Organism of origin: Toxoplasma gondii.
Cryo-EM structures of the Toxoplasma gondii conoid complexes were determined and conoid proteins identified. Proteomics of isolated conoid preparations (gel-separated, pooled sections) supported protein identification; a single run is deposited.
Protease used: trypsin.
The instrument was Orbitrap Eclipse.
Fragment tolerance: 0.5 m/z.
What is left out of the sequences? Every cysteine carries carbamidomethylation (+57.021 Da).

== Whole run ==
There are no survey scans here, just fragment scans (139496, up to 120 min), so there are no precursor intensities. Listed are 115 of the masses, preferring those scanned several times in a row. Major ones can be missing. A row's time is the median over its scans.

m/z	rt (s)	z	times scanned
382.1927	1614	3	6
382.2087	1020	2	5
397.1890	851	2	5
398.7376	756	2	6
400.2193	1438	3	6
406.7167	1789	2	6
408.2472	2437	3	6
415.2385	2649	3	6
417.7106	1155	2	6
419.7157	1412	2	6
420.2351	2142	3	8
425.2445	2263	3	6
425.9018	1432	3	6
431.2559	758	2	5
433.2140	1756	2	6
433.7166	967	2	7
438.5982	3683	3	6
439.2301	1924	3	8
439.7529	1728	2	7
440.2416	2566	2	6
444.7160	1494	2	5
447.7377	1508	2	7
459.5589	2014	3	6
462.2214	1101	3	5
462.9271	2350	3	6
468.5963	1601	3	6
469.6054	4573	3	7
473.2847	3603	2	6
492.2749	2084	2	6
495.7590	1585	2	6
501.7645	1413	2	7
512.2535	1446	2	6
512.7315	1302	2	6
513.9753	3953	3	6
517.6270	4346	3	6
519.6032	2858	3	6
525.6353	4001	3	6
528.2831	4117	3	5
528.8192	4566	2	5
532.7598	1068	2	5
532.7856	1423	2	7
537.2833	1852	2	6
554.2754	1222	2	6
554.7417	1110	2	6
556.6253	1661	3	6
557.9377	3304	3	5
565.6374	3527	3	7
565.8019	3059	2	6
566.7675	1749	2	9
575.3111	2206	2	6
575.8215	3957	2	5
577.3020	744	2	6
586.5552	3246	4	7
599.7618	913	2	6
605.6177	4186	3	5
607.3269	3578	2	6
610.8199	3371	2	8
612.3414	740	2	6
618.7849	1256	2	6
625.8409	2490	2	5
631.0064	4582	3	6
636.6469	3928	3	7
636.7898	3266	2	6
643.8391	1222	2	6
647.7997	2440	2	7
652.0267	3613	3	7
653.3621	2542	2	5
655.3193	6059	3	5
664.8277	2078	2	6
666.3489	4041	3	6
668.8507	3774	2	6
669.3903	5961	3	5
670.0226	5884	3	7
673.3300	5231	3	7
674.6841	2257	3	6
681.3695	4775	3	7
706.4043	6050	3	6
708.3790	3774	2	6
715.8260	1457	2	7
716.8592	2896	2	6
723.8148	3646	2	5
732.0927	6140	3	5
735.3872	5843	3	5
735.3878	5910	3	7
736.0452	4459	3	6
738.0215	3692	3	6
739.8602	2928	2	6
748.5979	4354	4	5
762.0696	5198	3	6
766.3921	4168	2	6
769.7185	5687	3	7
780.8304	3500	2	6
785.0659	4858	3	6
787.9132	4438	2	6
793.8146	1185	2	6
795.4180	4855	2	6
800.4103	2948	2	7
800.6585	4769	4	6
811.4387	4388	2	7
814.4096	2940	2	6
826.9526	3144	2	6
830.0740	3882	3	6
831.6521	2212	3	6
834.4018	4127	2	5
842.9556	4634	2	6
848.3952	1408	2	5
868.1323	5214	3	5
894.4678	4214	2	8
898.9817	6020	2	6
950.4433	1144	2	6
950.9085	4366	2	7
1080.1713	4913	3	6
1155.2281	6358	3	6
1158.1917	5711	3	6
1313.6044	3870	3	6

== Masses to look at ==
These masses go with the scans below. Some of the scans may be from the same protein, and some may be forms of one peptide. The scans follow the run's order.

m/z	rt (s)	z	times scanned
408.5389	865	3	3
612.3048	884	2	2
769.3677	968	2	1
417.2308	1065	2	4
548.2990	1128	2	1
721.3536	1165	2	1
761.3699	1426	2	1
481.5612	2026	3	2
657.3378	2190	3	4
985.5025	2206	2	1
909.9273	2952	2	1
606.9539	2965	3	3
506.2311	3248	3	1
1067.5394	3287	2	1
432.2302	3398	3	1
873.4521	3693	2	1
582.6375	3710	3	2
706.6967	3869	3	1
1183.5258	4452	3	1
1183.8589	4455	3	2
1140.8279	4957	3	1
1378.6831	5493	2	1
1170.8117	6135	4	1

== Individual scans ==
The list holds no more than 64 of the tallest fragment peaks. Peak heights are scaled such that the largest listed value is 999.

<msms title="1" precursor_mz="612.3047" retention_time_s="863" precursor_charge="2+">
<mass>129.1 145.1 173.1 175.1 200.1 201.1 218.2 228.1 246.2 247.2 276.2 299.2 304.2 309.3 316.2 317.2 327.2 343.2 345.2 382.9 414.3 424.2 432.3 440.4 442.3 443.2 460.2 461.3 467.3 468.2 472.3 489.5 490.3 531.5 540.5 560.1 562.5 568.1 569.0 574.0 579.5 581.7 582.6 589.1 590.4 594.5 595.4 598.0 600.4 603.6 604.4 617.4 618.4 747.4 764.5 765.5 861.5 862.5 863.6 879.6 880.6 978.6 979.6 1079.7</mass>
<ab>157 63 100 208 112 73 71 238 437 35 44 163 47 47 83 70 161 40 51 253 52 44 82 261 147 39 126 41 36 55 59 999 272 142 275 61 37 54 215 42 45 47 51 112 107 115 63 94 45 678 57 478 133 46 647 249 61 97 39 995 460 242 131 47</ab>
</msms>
Fragment annotation: {"b2": 145.1, "y1": 175.1, "a3": 218.2, "b3-18": 228.1, "b3": 246.2, "y2": 304.2, "y5^2": 309.3, "b4-18": 327.2, "b4": 345.2, "y6^2": 382.9, "y3-18": 414.3, "y3": 432.3, "y7^2": 440.4, "b5-18": 442.3, "b5-18 13C": 443.2, "b5": 460.2, "b5 13C": 461.3, "y4-17": 472.3, "y4": 489.5, "y4 13C": 490.3, "y9-18^2": 531.5, "y9^2": 540.5, "y10^2": 569.0, "y5-17": 600.4, "precursor-18^2": 603.6, "y5": 617.4, "y5 13C": 618.4, "y6-17": 747.4, "y6": 764.5, "y6 13C": 765.5, "y7-18": 861.5, "y7-17": 862.5, "y7-17 13C": 863.6, "y7": 879.6, "y7 13C": 880.6, "y8": 978.6, "y8 13C": 979.6, "y9": 1079.7}
Sequence: SGTVDFKGQER
Confidence: secure
From: Signal peptidase complex subunit 1 (TGME49_321400, S8FBK0)

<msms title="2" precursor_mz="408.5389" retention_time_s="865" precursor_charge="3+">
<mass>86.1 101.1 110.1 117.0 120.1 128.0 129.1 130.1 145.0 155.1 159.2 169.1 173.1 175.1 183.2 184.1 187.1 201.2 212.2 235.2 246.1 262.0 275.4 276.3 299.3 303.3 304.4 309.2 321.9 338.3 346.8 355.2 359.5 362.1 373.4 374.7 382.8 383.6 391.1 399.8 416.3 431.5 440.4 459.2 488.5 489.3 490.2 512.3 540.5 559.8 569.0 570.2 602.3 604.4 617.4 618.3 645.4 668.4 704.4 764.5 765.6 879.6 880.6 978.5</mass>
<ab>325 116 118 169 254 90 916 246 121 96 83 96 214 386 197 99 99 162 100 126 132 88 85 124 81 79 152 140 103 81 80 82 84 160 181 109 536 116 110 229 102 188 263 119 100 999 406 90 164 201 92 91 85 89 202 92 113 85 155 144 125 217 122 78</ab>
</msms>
The same neutral mass as scan 1, at another charge and at about the same time. Recurring here: scan 1's y5, y6, y6^2, y7, y7^2, y8, y9^2 and y10^2.
Fragment annotation: {"immonium F": 120.1, "y1": 175.1, "b3": 246.1, "y2 or b6^2": 304.4, "y6^2": 382.8, "y7^2": 440.4, "y4": 489.3, "y4 13C": 490.2, "y9^2": 540.5, "y10^2": 569.0, "y5": 617.4, "y5 13C": 618.3, "y6": 764.5, "y7": 879.6, "y7 13C": 880.6, "y8": 978.5}
Sequence: SGTVDFKGQER
Confidence: secure
From: Signal peptidase complex subunit 1 (TGME49_321400, S8FBK0)

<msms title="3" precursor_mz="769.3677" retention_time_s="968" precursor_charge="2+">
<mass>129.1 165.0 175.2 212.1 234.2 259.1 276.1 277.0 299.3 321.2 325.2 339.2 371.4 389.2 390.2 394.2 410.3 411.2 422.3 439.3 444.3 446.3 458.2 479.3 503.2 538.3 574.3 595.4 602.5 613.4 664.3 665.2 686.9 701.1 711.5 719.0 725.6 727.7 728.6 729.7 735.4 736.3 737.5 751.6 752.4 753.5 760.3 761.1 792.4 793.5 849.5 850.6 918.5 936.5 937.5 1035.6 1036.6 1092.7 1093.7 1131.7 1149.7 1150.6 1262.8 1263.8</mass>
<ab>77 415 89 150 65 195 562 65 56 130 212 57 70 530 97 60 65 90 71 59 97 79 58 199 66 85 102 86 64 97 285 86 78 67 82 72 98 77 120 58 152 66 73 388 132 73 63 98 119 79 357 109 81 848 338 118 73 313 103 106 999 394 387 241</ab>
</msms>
Fragment annotation: {"y1-18": 129.1, "y2": 234.2, "b2-17": 259.1, "b2": 276.1, "y3": 321.2, "b3": 389.2, "b3 13C": 390.2, "y4": 422.3, "b4": 446.3, "y5": 479.3, "b5": 503.2, "a6": 574.3, "b6": 602.5, "y7": 664.3, "y7 13C": 665.2, "y16-18^2": 686.9, "y8": 735.4, "y8 13C": 736.3, "y9": 792.4, "y9 13C": 793.5, "y10": 849.5, "y10 13C": 850.6, "y11-18": 918.5, "y11": 936.5, "y11 13C": 937.5, "y12": 1035.6, "y12 13C": 1036.6, "y13": 1092.7, "y13 13C": 1093.7, "y14": 1149.7, "y14 13C": 1150.6, "y15": 1262.8, "y15 13C": 1263.8}
Sequence: M[+15.9949]QLGGVSGGAGQGTSSK
Confidence: secure
From: Perforin-like protein PLP1 (TGRH88_034900, A0A7J6K722)

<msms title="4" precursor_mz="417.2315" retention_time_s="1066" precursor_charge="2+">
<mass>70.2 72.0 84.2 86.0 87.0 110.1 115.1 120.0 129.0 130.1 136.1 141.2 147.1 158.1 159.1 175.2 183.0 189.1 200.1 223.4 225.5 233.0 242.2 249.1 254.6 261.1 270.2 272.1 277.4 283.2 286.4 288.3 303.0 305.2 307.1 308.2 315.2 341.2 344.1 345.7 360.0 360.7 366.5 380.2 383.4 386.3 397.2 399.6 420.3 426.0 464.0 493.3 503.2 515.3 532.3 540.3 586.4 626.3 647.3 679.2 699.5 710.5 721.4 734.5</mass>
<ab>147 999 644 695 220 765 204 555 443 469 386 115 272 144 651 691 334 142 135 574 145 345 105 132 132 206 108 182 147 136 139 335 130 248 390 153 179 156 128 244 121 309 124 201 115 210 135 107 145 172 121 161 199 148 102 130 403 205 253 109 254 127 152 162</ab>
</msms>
Fragment annotation: no ion series assigned
Sequence: not identified

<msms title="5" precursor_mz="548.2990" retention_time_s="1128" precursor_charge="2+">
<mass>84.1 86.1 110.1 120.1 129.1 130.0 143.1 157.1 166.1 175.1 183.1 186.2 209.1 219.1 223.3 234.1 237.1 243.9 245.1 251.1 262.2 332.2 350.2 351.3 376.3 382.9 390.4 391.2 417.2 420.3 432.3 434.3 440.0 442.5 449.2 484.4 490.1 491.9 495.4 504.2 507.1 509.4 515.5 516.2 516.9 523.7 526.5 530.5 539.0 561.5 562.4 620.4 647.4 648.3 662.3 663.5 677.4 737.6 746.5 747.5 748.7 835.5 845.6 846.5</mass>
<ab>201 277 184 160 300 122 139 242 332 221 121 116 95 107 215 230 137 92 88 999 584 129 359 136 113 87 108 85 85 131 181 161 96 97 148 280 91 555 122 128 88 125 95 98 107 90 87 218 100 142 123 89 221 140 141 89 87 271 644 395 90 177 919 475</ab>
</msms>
Fragment annotation: {"immonium H": 110.1, "y1-18": 157.1, "y1": 175.1, "a2": 223.3, "b2": 251.1, "y2": 262.2, "b3-18": 332.2, "b3": 350.2, "y4-17": 417.2, "y4": 434.3, "b4": 449.2, "y9^2": 491.9, "y5-17": 516.2, "y6": 647.4, "y7": 746.5, "y7 13C": 747.5, "y8": 845.6, "y8 13C": 846.5}
Sequence: LHVVNVGDSR
Confidence: secure
From: Protein phosphatase 2C domain-containing protein (TGME49_201520, S8GES5)

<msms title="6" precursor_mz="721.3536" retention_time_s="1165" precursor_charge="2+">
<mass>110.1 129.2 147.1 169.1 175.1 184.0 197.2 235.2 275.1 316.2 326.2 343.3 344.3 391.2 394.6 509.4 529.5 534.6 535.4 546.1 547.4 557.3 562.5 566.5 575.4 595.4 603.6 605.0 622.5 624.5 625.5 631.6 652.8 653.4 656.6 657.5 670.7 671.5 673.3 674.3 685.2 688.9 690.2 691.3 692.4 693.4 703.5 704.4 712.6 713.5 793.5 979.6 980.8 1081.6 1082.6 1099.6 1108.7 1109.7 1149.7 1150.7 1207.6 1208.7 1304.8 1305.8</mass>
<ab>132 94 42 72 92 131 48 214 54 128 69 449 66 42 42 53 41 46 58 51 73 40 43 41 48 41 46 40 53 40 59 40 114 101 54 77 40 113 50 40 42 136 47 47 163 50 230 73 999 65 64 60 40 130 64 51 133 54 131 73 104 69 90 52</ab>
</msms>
Fragment annotation: {"y1": 175.1, "b2": 235.2, "b3-18": 316.2, "y3-17": 326.2, "y3": 343.3, "y5": 595.4, "y11^2": 652.8, "y6": 692.4, "y6 13C": 693.4, "precursor-18^2": 712.6, "y7": 793.5, "y8": 979.6, "y8 13C": 980.8, "b9-18": 1081.6, "b9-18 13C": 1082.6, "b9": 1099.6, "y9": 1108.7, "y9 13C": 1109.7, "y10": 1207.6, "y10 13C": 1208.7, "y11": 1304.8, "y11 13C": 1305.8}
Sequence: HPVEWTPHDPAR
Confidence: secure
From: Signal peptidase complex subunit 1 (TGME49_321400, S8FBK0)

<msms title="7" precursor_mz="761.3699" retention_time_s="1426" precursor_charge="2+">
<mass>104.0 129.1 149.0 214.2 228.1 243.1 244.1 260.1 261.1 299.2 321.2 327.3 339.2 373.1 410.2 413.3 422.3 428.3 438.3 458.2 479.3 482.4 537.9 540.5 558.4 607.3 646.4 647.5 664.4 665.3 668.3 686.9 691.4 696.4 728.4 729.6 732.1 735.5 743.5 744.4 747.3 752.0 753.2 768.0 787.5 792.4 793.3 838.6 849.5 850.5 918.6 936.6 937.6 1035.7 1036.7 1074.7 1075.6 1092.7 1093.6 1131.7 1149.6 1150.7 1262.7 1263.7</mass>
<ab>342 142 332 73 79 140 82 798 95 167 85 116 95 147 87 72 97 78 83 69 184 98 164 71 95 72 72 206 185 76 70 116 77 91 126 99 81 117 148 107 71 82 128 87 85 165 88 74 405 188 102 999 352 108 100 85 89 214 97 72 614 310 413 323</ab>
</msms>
Against scan 3, the neutral mass is about 16.00 Da lighter. Shared peaks include that scan's y8, y9, y10, y11, y12, y13, y14 and y15. Shifted by that mass: that scan's b2 to 260.1, b3 to 373.1.
Fragment annotation: {"y1-18": 129.1, "b2-17": 243.1, "b2": 260.1, "y3": 321.2, "b3": 373.1, "b4-17": 413.3, "y4": 422.3, "y5": 479.3, "a6": 558.4, "y6": 607.3, "y7-18": 646.4, "y7": 664.4, "y7 13C": 665.3, "y16-18^2": 686.9, "y8": 735.5, "b9": 787.5, "y9": 792.4, "y9 13C": 793.3, "y10": 849.5, "y10 13C": 850.5, "y11-18": 918.6, "y11": 936.6, "y11 13C": 937.6, "y12": 1035.7, "y13-18": 1074.7, "y13-17": 1075.6, "y13": 1092.7, "y13 13C": 1093.6, "y14-18": 1131.7, "y14": 1149.6, "y14 13C": 1150.7, "y15": 1262.7, "y15 13C": 1263.7}
Sequence: MQLGGVSGGAGQGTSSK
Confidence: secure
From: Perforin-like protein PLP1 (TGRH88_034900, A0A7J6K722)

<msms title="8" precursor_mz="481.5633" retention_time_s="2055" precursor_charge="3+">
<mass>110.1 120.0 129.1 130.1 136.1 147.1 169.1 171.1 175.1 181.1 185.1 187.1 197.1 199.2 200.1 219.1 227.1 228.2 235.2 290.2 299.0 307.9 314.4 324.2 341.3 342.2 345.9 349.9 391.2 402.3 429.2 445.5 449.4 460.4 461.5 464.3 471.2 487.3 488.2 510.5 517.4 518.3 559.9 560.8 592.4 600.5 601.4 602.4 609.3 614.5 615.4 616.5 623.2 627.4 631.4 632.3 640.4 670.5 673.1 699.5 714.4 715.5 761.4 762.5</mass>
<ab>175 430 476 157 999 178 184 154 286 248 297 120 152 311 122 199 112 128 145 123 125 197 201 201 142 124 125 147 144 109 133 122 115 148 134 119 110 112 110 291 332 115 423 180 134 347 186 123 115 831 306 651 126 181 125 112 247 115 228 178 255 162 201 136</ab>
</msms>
Fragment annotation: no ion series assigned
Sequence: unassigned

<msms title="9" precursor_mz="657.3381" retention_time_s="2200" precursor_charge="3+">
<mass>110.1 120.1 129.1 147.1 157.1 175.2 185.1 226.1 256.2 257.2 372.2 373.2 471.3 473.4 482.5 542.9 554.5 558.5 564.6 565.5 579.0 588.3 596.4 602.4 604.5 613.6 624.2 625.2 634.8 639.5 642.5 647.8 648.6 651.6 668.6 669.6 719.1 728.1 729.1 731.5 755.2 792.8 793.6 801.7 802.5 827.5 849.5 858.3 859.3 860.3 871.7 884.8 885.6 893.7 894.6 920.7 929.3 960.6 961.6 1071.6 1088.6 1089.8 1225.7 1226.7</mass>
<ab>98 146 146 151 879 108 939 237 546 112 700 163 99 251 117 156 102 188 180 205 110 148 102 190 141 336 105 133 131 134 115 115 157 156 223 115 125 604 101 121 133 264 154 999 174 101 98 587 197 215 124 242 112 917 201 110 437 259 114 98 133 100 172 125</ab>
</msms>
Fragment annotation: {"immonium H": 110.1, "immonium F": 120.1, "y1": 147.1, "a2": 157.1, "b2": 185.1, "b3": 256.2, "y3": 372.2, "y3 13C": 373.2, "y4": 473.4, "y15^3": 596.4, "y5": 602.4, "y10^2": 613.6, "precursor-18^3": 651.6, "y12^2": 728.1, "y6": 731.5, "y13^2": 801.7, "y14^2": 858.3, "y15^2": 893.7, "y16^2": 929.3, "y8": 960.6, "y8 13C": 961.6, "y9": 1088.6, "y9 13C": 1089.8, "y10": 1225.7, "y10 13C": 1226.7}
Sequence: LAALFTQHQTQEETPQK
Confidence: secure
From: Signal peptidase complex subunit 1 (TGME49_321400, S8FBK0)

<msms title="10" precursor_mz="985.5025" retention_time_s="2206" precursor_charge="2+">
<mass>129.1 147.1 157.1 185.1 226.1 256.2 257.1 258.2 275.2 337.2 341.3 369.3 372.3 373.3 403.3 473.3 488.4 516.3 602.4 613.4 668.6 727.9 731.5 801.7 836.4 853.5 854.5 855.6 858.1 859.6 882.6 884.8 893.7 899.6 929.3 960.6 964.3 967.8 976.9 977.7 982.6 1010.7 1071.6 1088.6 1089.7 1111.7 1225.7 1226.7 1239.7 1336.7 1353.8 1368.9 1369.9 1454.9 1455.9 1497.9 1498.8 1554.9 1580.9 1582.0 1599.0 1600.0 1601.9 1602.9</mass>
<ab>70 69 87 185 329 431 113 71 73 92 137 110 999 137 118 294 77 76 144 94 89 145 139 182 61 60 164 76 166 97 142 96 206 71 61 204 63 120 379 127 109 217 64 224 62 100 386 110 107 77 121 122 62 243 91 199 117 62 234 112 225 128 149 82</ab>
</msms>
Same neutral mass as scan 9, at another charge and at about the same time. Shared peaks include scan 9's y9, y10, y10^2, y12^2, y13^2, y14^2, y15^2 and y16^2.
Fragment annotation: {"y1": 147.1, "a2": 157.1, "b3": 256.2, "y2": 275.2, "a4": 341.3, "b4": 369.3, "y3": 372.3, "y3 13C": 373.3, "y4": 473.3, "a5": 488.4, "b5": 516.3, "y5": 602.4, "y10^2": 613.4, "y11-18^2": 668.6, "y12^2": 727.9, "y6": 731.5, "y13^2": 801.7, "y14^2": 858.1, "y7": 859.6, "b8": 882.6, "y15-18^2": 884.8, "y15^2": 893.7, "y16^2": 929.3, "y8": 960.6, "precursor-18^2": 976.9, "b9": 1010.7, "y9-17": 1071.6, "y9": 1088.6, "y9 13C": 1089.7, "b10": 1111.7, "y10": 1225.7, "y10 13C": 1226.7, "b11": 1239.7, "y11-17": 1336.7, "y11": 1353.8, "b12": 1368.9, "b12 13C": 1369.9, "y12": 1454.9, "y12 13C": 1455.9, "b13": 1497.9, "b13 13C": 1498.8, "b14-18": 1580.9, "b14-18 13C": 1582.0, "b14": 1599.0, "b14 13C": 1600.0, "y13": 1601.9, "y13 13C": 1602.9}
Sequence: LAALFTQHQTQEETPQK
Confidence: secure
From: Signal peptidase complex subunit 1 (TGME49_321400, S8FBK0)

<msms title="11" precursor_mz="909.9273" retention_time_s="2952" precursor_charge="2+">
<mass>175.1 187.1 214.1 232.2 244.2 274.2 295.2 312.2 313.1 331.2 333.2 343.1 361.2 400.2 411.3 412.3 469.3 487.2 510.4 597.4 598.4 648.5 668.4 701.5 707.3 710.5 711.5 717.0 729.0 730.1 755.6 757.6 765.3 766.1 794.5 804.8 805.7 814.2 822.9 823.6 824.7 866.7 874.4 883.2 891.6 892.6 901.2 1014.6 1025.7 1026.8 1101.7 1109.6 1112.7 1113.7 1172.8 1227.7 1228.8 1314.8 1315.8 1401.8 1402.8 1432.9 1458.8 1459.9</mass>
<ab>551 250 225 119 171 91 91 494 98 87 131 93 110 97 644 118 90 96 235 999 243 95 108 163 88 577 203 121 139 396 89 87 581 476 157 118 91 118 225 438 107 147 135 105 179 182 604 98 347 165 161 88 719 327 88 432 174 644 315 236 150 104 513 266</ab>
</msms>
Fragment annotation: {"b2 or y1": 175.1, "b3-18": 214.1, "b3": 232.2, "y2-17": 295.2, "y2": 312.2, "a4": 333.2, "b4-18": 343.1, "b4": 361.2, "b5-18": 400.2, "y3": 411.3, "y3 13C": 412.3, "b6-18": 487.2, "y4": 510.4, "y5": 597.4, "y5 13C": 598.4, "y13^2": 701.5, "b8": 707.3, "y6": 710.5, "y6 13C": 711.5, "y14^2": 730.1, "y15^2 or b9": 794.5, "y16^2 or b17^2": 822.9, "y7": 823.6, "y7 13C": 824.7, "y17^2": 866.7, "y8-18": 892.6, "precursor-18^2": 901.2, "y9": 1025.7, "y9 13C": 1026.8, "b12": 1109.6, "y10": 1112.7, "y10 13C": 1113.7, "y11": 1227.7, "y11 13C": 1228.8, "y12": 1314.8, "y12 13C": 1315.8, "y13": 1401.8, "y13 13C": 1402.8, "y14": 1458.8, "y14 13C": 1459.9}
Sequence: SSGEGSSDSDSLLSVVHR
Confidence: secure
From: Perforin-like protein PLP1 (TGRH88_034900, A0A7J6K722)

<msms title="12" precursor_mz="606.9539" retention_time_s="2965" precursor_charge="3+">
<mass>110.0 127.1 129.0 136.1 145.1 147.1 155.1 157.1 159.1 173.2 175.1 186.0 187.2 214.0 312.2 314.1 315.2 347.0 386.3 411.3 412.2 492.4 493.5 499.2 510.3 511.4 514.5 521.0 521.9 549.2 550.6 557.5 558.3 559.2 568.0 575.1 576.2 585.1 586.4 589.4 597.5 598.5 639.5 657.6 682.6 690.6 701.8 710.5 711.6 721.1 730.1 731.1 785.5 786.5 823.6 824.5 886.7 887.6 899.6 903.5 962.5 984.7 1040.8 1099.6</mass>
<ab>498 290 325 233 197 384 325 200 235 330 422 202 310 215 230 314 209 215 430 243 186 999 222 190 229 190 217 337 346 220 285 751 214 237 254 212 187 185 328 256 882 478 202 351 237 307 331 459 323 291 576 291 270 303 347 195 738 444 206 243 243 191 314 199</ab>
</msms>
The same neutral mass as scan 11, at another charge and at about the same time. Shared peaks include that scan's y2, y3, y4, y5, y6, y7, y13^2 and y14^2.
Fragment annotation: {"immonium H": 110.0, "a2": 147.1, "y1 or b2": 175.1, "b3-18": 214.0, "y2": 312.2, "y3": 411.3, "y4-18": 492.4, "y4-18 13C": 493.5, "y4": 510.3, "y16^3": 549.2, "y5": 597.5, "y12^2": 657.6, "y13^2": 701.8, "y6": 710.5, "y14-18^2": 721.1, "y14^2": 730.1, "y15-18^2": 785.5, "y7": 823.6, "y7 13C": 824.5}
Sequence: SSGEGSSDSDSLLSVVHR
Confidence: secure
From: Perforin-like protein PLP1 (TGRH88_034900, A0A7J6K722)

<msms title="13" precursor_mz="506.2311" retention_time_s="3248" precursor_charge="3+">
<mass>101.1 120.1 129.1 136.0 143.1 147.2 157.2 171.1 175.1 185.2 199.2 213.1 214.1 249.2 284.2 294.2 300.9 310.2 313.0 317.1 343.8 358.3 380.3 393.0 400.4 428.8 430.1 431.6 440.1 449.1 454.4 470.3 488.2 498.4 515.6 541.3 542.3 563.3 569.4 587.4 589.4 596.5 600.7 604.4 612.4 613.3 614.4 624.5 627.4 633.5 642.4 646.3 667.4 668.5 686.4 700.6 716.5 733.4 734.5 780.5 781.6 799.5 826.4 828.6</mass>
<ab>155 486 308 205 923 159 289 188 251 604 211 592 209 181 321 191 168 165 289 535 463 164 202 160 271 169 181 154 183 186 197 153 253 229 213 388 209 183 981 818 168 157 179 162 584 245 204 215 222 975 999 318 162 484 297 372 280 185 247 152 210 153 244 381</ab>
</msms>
Fragment annotation: {"immonium F": 120.1, "y1-18": 129.1, "a2": 143.1, "y1": 147.2, "b2": 171.1, "y2": 294.2, "y3": 454.4, "y4": 541.3, "y5 or b12^2": 612.4, "y7": 826.4}
Sequence: GISSCGETLASCFK
Confidence: probable
From: Signal peptidase complex subunit 1 (TGME49_321400, S8FBK0)

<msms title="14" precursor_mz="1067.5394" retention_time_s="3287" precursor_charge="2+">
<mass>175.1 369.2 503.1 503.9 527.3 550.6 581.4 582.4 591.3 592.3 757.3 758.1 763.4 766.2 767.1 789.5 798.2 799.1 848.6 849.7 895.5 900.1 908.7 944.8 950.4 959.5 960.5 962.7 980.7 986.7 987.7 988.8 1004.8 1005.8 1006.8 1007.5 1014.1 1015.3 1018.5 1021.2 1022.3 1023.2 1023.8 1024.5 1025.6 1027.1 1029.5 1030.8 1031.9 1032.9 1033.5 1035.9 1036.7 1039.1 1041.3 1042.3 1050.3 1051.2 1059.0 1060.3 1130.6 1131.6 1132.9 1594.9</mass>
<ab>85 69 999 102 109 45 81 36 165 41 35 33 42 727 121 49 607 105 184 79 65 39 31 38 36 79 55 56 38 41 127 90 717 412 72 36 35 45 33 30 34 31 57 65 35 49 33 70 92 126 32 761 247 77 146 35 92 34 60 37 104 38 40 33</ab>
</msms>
Fragment annotation: {"y1": 175.1, "y3-18": 369.2, "y5": 581.4, "y5 13C": 582.4, "y15^2": 798.2, "y9-18": 986.7, "y9-17": 987.7, "y9-17 13C": 988.8, "y9": 1004.8, "y9 13C": 1005.8, "b11": 1015.3, "y20^2": 1039.1, "b12": 1130.6, "b12 13C": 1131.6, "y15": 1594.9}
Sequence: GNPVGDPSSM[+15.9949]GDPGIRPPVLR
Confidence: probable
From: Perforin-like protein PLP1 (TGRH88_034900, A0A7J6K722)

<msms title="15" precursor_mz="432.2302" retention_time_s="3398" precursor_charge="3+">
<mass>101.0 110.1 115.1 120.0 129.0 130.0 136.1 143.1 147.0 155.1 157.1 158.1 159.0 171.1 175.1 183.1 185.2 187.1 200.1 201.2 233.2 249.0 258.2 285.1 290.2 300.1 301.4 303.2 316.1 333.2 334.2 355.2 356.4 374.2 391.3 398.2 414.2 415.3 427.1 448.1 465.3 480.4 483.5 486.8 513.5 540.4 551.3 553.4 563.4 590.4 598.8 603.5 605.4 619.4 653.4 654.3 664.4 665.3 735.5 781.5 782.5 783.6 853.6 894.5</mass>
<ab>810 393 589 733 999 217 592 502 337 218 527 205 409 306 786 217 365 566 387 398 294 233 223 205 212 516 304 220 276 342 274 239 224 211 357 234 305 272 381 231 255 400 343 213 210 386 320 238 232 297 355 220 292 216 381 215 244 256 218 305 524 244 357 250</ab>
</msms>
Fragment annotation: {"immonium H": 110.1, "a2": 115.1, "b2": 143.1, "y1": 175.1, "y2": 290.2, "y4": 540.4, "y11-18^2": 603.5, "y5": 653.4, "y5 13C": 654.3, "y6": 782.5, "y6 13C": 783.6, "y7": 853.6}
Sequence: AAADLAEIIHDR
Confidence: uncertain
Competing matches: AAADLAEILHDR, uncertain
I/L variants: identical fragment masses.
From: Phospholipase, patatin family protein (TGME49_231370, S8GAX0)

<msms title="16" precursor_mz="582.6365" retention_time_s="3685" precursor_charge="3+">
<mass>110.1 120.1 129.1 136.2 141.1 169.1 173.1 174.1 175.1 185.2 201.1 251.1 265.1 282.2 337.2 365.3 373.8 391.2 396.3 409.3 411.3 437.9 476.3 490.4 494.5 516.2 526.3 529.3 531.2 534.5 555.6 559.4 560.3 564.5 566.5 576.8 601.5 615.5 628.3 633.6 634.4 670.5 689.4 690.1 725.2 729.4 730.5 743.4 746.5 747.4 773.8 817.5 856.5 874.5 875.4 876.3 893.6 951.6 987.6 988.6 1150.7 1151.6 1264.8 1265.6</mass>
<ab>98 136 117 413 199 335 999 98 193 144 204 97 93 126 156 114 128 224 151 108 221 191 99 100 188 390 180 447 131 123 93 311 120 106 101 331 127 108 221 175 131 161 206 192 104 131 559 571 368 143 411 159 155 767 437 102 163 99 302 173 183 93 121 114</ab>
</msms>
Fragment annotation: {"immonium H": 110.1, "immonium Y": 136.2, "a2": 173.1, "y1": 175.1, "b2": 201.1, "y6^2": 373.8, "y7^2": 409.3, "y3": 411.3, "y8^2": 437.9, "y9^2": 494.5, "y14^3": 516.2, "y4": 526.3, "b11^2": 529.3, "precursor-18^3": 576.8, "y5": 689.4, "y13^2": 725.2, "y6": 746.5, "y6 13C": 747.4, "y14^2": 773.8, "y7": 817.5, "y8-18": 856.5, "y8": 874.5, "y8 13C": 875.4, "y9": 987.6, "y9 13C": 988.6, "y10": 1150.7, "y10 13C": 1151.6, "y11": 1264.8, "y11 13C": 1265.6}
Sequence: TVPAINYLGAGYDHVR
Confidence: secure
From: Perforin-like protein PLP1 (TGRH88_034900, A0A7J6K722)

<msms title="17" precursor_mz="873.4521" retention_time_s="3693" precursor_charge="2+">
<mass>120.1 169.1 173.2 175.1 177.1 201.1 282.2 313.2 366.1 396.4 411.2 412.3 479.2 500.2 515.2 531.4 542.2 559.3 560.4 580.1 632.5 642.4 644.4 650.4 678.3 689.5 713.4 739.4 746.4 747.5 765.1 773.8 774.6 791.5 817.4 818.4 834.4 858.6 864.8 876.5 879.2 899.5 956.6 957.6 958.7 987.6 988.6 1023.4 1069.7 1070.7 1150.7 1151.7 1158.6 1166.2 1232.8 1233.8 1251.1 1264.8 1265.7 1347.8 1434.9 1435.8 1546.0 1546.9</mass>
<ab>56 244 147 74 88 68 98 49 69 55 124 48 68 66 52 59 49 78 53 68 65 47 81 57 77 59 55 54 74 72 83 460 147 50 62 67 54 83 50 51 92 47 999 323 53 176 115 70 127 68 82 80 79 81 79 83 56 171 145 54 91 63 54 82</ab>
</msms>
The same neutral mass as scan 16, at another charge and at about the same time. The peaks in common include scan 16's y3, y5, y6, y7, y9, y10, y11 and y14^2.
Fragment annotation: {"a2": 173.2, "y1": 175.1, "b2": 201.1, "y3": 411.2, "y3 13C": 412.3, "y5": 689.5, "y6": 746.4, "y14^2": 773.8, "y7": 817.4, "y9": 987.6, "y9 13C": 988.6, "y10": 1150.7, "y11": 1264.8, "y11 13C": 1265.7, "y14": 1546.0}
Sequence: TVPAINYLGAGYDHVR
Confidence: secure
From: Perforin-like protein PLP1 (TGRH88_034900, A0A7J6K722)

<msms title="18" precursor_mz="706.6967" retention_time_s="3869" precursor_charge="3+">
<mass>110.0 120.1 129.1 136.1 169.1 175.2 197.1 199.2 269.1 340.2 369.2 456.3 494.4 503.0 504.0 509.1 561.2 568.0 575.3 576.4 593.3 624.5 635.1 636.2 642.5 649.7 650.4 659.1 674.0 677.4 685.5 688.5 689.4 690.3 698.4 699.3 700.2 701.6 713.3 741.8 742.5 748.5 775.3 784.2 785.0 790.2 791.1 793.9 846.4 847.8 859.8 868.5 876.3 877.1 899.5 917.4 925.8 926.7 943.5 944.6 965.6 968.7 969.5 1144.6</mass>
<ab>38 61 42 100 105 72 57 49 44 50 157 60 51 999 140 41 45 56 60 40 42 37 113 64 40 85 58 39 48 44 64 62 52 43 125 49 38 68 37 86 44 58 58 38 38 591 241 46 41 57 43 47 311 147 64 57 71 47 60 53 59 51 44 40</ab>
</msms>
Fragment annotation: {"y1": 175.2, "b3": 269.1, "y3-18 or y6^2": 369.2, "y9^2": 503.0, "b14^2": 635.1, "y19^3": 649.7, "y14^2": 741.8, "y15^2": 790.2, "y17^2": 876.3}
Sequence: GNPVGDPSSMGDPGIRPPVLR
Confidence: probable
From: Perforin-like protein PLP1 (TGRH88_034900, A0A7J6K722)

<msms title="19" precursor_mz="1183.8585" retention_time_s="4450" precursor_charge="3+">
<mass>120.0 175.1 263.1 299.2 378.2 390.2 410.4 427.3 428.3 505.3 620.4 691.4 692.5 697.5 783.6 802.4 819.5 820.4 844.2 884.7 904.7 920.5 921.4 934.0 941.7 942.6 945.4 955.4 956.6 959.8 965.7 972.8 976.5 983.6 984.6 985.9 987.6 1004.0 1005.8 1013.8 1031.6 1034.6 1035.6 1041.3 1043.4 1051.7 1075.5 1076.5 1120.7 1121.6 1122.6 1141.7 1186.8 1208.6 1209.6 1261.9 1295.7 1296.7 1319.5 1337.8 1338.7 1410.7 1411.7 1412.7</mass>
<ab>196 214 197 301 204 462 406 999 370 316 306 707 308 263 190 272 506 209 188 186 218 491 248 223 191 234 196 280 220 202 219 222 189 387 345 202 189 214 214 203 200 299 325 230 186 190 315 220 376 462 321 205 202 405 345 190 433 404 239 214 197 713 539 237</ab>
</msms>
Fragment annotation: {"y1": 175.1, "b5^2": 263.1, "y3": 390.2, "b4-17 or y7^2": 410.4, "b4": 427.3, "b4 13C": 428.3, "y4": 505.3, "y5": 620.4, "y6": 691.4, "y6 13C": 692.5, "b8": 783.6, "y7-17": 802.4, "y7": 819.5, "y7 13C": 820.4, "y8": 920.5, "y8 13C": 921.4, "b10-18": 965.7, "b10": 983.6, "b20^2": 1013.8, "y9": 1034.6, "y10": 1121.6, "y10 13C": 1122.6, "b12": 1141.7, "y11": 1208.6, "y11 13C": 1209.6, "y12": 1295.7, "y12 13C": 1296.7, "y13": 1410.7, "y13 13C": 1411.7}
Sequence: KQGIPGSDSLGTSSADFDFDIDSSSNTQADDSQR as its M+1 isotope
Confidence: secure
From: Perforin-like protein PLP1 (TGRH88_034900, A0A7J6K722)

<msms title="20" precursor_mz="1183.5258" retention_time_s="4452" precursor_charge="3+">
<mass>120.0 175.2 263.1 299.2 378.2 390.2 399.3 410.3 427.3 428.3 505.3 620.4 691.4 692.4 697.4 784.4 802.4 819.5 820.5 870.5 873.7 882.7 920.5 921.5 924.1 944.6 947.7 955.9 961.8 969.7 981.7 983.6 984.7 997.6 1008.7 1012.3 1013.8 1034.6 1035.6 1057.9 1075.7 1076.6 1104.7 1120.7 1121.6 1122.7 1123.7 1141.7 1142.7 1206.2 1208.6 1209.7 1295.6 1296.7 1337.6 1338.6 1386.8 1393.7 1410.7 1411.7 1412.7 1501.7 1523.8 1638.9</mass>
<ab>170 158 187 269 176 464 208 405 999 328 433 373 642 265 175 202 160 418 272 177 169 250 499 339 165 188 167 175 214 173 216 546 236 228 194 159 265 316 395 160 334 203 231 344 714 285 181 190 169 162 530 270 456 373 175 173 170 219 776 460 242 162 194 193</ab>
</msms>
Fragment annotation: {"immonium F": 120.0, "y1": 175.2, "y3": 390.2, "y7^2 or b4-17": 410.3, "b4": 427.3, "b4 13C": 428.3, "y4": 505.3, "y5": 620.4, "y6": 691.4, "y6 13C": 692.4, "y7-17": 802.4, "y7": 819.5, "y7 13C": 820.5, "b9": 870.5, "b18-18^2": 873.7, "b18^2": 882.7, "y8": 920.5, "y8 13C": 921.5, "b19^2": 955.9, "b10": 983.6, "b10 13C": 984.7, "b20^2": 1013.8, "y9": 1034.6, "y10": 1121.6, "y10 13C": 1122.7, "b12": 1141.7, "b12 13C": 1142.7, "y11": 1208.6, "y11 13C": 1209.7, "y12": 1295.6, "y12 13C": 1296.7, "b15": 1386.8, "y13-17": 1393.7, "y13": 1410.7, "y13 13C": 1411.7, "b16": 1501.7, "y14": 1523.8, "y15": 1638.9}
Sequence: KQGIPGSDSLGTSSADFDFDIDSSSNTQADDSQR
Confidence: secure
From: Perforin-like protein PLP1 (TGRH88_034900, A0A7J6K722)

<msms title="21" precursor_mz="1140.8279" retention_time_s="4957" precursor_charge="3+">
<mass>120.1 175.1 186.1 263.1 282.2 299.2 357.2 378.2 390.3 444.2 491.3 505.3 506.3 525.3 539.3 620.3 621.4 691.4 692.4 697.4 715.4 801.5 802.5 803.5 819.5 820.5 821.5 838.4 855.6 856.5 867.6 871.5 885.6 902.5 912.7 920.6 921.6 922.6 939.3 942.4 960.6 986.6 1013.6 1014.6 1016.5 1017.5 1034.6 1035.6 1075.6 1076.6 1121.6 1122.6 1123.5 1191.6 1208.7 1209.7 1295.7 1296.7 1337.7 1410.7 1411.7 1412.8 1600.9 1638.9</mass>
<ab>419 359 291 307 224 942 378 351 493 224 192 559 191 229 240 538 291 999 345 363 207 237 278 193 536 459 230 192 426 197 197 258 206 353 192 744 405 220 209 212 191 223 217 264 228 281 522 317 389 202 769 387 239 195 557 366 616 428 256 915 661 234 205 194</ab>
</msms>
Compared with scan 20, the neutral mass is about 128.09 Da lighter. Recurring here: scan 20's y7, y8, y9, y10, y11, y12, y13 and y15. Shifted by that mass: scan 20's b4 to 299.2 (b3 here), b10 to 855.6 (b9 here), b12 to 1013.6 (b11 here).
Fragment annotation: {"immonium F": 120.1, "y1": 175.1, "b2": 186.1, "b3-17": 282.2, "b3": 299.2, "y3": 390.3, "y4": 505.3, "y4 13C": 506.3, "y5": 620.3, "y5 13C": 621.4, "y6": 691.4, "y6 13C": 692.4, "y7-18": 801.5, "y7-17": 802.5, "y7": 819.5, "b9": 855.6, "b9 13C": 856.5, "y8-18": 902.5, "y8": 920.6, "y8 13C": 921.6, "b11": 1013.6, "y9-17": 1017.5, "y9": 1034.6, "y9 13C": 1035.6, "y10": 1121.6, "y10 13C": 1122.6, "y11-17": 1191.6, "y11": 1208.7, "y11 13C": 1209.7, "y12": 1295.7, "y12 13C": 1296.7, "y13": 1410.7, "y13 13C": 1411.7, "y15": 1638.9}
Sequence: QGIPGSDSLGTSSADFDFDIDSSSNTQADDSQR
Confidence: secure
From: Perforin-like protein PLP1 (TGRH88_034900, A0A7J6K722)

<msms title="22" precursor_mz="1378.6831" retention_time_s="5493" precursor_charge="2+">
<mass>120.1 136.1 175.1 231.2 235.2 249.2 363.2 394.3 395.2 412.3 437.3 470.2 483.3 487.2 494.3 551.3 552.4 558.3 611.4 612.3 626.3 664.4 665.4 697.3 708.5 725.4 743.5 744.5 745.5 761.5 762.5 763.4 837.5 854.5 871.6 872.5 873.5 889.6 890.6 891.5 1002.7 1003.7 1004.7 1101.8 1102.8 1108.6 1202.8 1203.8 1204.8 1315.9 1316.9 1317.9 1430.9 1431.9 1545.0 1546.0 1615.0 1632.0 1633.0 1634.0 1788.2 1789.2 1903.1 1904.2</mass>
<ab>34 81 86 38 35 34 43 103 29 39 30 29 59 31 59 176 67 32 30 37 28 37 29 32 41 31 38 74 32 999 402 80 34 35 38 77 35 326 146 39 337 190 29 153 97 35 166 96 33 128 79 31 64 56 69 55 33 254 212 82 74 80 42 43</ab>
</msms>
Fragment annotation: {"immonium Y": 136.1, "y1": 175.1, "b2-18": 231.2, "b2": 249.2, "b3-18": 394.3, "b3": 412.3, "y3": 437.3, "b4": 483.3, "y4": 494.3, "y5": 551.3, "y5 13C": 552.4, "b5": 611.4, "y6": 664.4, "a6": 697.3, "b6-17": 708.5, "b6": 725.4, "y7-18": 743.5, "y7-17": 744.5, "y7-17 13C": 745.5, "y7": 761.5, "y7 13C": 762.5, "b7-17": 837.5, "b7": 854.5, "y8-18": 871.6, "y8-17": 872.5, "y8-17 13C": 873.5, "y8": 889.6, "y8 13C": 890.6, "y9": 1002.7, "y9 13C": 1003.7, "y10": 1101.8, "y10 13C": 1102.8, "b10-17": 1108.6, "y11": 1202.8, "y11 13C": 1203.8, "y12": 1315.9, "y12 13C": 1316.9, "y13": 1430.9, "y13 13C": 1431.9, "y14": 1545.0, "y14 13C": 1546.0, "y15-17": 1615.0, "y15": 1632.0, "y15 13C": 1633.0, "y17": 1788.2, "y17 13C": 1789.2, "y18": 1903.1, "y18 13C": 1904.2}
Sequence: FTYAQNEDGVSNDLTVLQPLGGYVR
Confidence: secure
From: Perforin-like protein PLP1 (TGRH88_034900, A0A7J6K722)

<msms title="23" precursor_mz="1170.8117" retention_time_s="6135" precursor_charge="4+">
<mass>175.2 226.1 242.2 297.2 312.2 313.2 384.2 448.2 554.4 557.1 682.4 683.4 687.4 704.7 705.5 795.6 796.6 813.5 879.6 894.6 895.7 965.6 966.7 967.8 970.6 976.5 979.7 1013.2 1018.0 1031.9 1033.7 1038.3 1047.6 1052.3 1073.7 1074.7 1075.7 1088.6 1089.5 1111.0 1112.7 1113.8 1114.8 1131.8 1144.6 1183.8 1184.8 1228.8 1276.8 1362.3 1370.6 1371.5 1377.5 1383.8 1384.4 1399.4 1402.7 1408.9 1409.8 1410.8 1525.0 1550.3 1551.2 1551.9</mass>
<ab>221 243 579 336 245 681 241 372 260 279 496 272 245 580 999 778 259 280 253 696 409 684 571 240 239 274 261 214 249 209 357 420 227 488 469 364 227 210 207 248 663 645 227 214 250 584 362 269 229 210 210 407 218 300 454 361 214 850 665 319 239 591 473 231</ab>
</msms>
Fragment annotation: no ion series assigned
Sequence: no peptide assigned

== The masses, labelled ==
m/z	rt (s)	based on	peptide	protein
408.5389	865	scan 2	SGTVDFKGQER	Signal peptidase complex subunit 1 (S8FBK0)
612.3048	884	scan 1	SGTVDFKGQER	Signal peptidase complex subunit 1 (S8FBK0)
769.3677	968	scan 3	M[+15.9949]QLGGVSGGAGQGTSSK	Perforin-like protein PLP1 (A0A7J6K722)
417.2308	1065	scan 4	unknown	-
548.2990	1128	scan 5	LHVVNVGDSR	Protein phosphatase 2C domain-containing protein (S8GES5)
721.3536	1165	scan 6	HPVEWTPHDPAR	Signal peptidase complex subunit 1 (S8FBK0)
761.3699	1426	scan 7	MQLGGVSGGAGQGTSSK	Perforin-like protein PLP1 (A0A7J6K722)
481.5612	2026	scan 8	unknown	-
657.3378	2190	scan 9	LAALFTQHQTQEETPQK	Signal peptidase complex subunit 1 (S8FBK0)
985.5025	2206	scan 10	LAALFTQHQTQEETPQK	Signal peptidase complex subunit 1 (S8FBK0)
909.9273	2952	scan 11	SSGEGSSDSDSLLSVVHR	Perforin-like protein PLP1 (A0A7J6K722)
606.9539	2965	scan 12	SSGEGSSDSDSLLSVVHR	Perforin-like protein PLP1 (A0A7J6K722)
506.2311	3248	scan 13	GISSCGETLASCFK	Signal peptidase complex subunit 1 (S8FBK0)
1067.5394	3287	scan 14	GNPVGDPSSM[+15.9949]GDPGIRPPVLR	Perforin-like protein PLP1 (A0A7J6K722)
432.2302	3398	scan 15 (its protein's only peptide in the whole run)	AAADLAEIIHDR (I or L uncertain)	Phospholipase, patatin family protein (S8GAX0) (rests on one peptide)
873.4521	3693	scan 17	TVPAINYLGAGYDHVR	Perforin-like protein PLP1 (A0A7J6K722)
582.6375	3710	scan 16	TVPAINYLGAGYDHVR	Perforin-like protein PLP1 (A0A7J6K722)
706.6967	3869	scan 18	GNPVGDPSSMGDPGIRPPVLR	Perforin-like protein PLP1 (A0A7J6K722)
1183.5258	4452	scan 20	KQGIPGSDSLGTSSADFDFDIDSSSNTQADDSQR	Perforin-like protein PLP1 (A0A7J6K722)
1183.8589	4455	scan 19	KQGIPGSDSLGTSSADFDFDIDSSSNTQADDSQR as its M+1 isotope	Perforin-like protein PLP1 (A0A7J6K722)
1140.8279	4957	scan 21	QGIPGSDSLGTSSADFDFDIDSSSNTQADDSQR	Perforin-like protein PLP1 (A0A7J6K722)
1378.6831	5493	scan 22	FTYAQNEDGVSNDLTVLQPLGGYVR	Perforin-like protein PLP1 (A0A7J6K722)
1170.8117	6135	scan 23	unknown	-

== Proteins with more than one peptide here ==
- Scans 1, 2, 6, 9, 10 and 13: 4 peptides of Signal peptidase complex subunit 1 (TGME49_321400, S8FBK0). These scans cover residues 2-15, 19-29 and 83-111 of its 128 residues.
- Scans 3, 7, 11, 12, 14, 16, 17, 18, 19, 20, 21 and 22: 7 peptides of Perforin-like protein PLP1 (TGRH88_034900, A0A7J6K722). These scans cover residues 236-253, 284-317, 473-534 and 713-729 of its 1161 residues.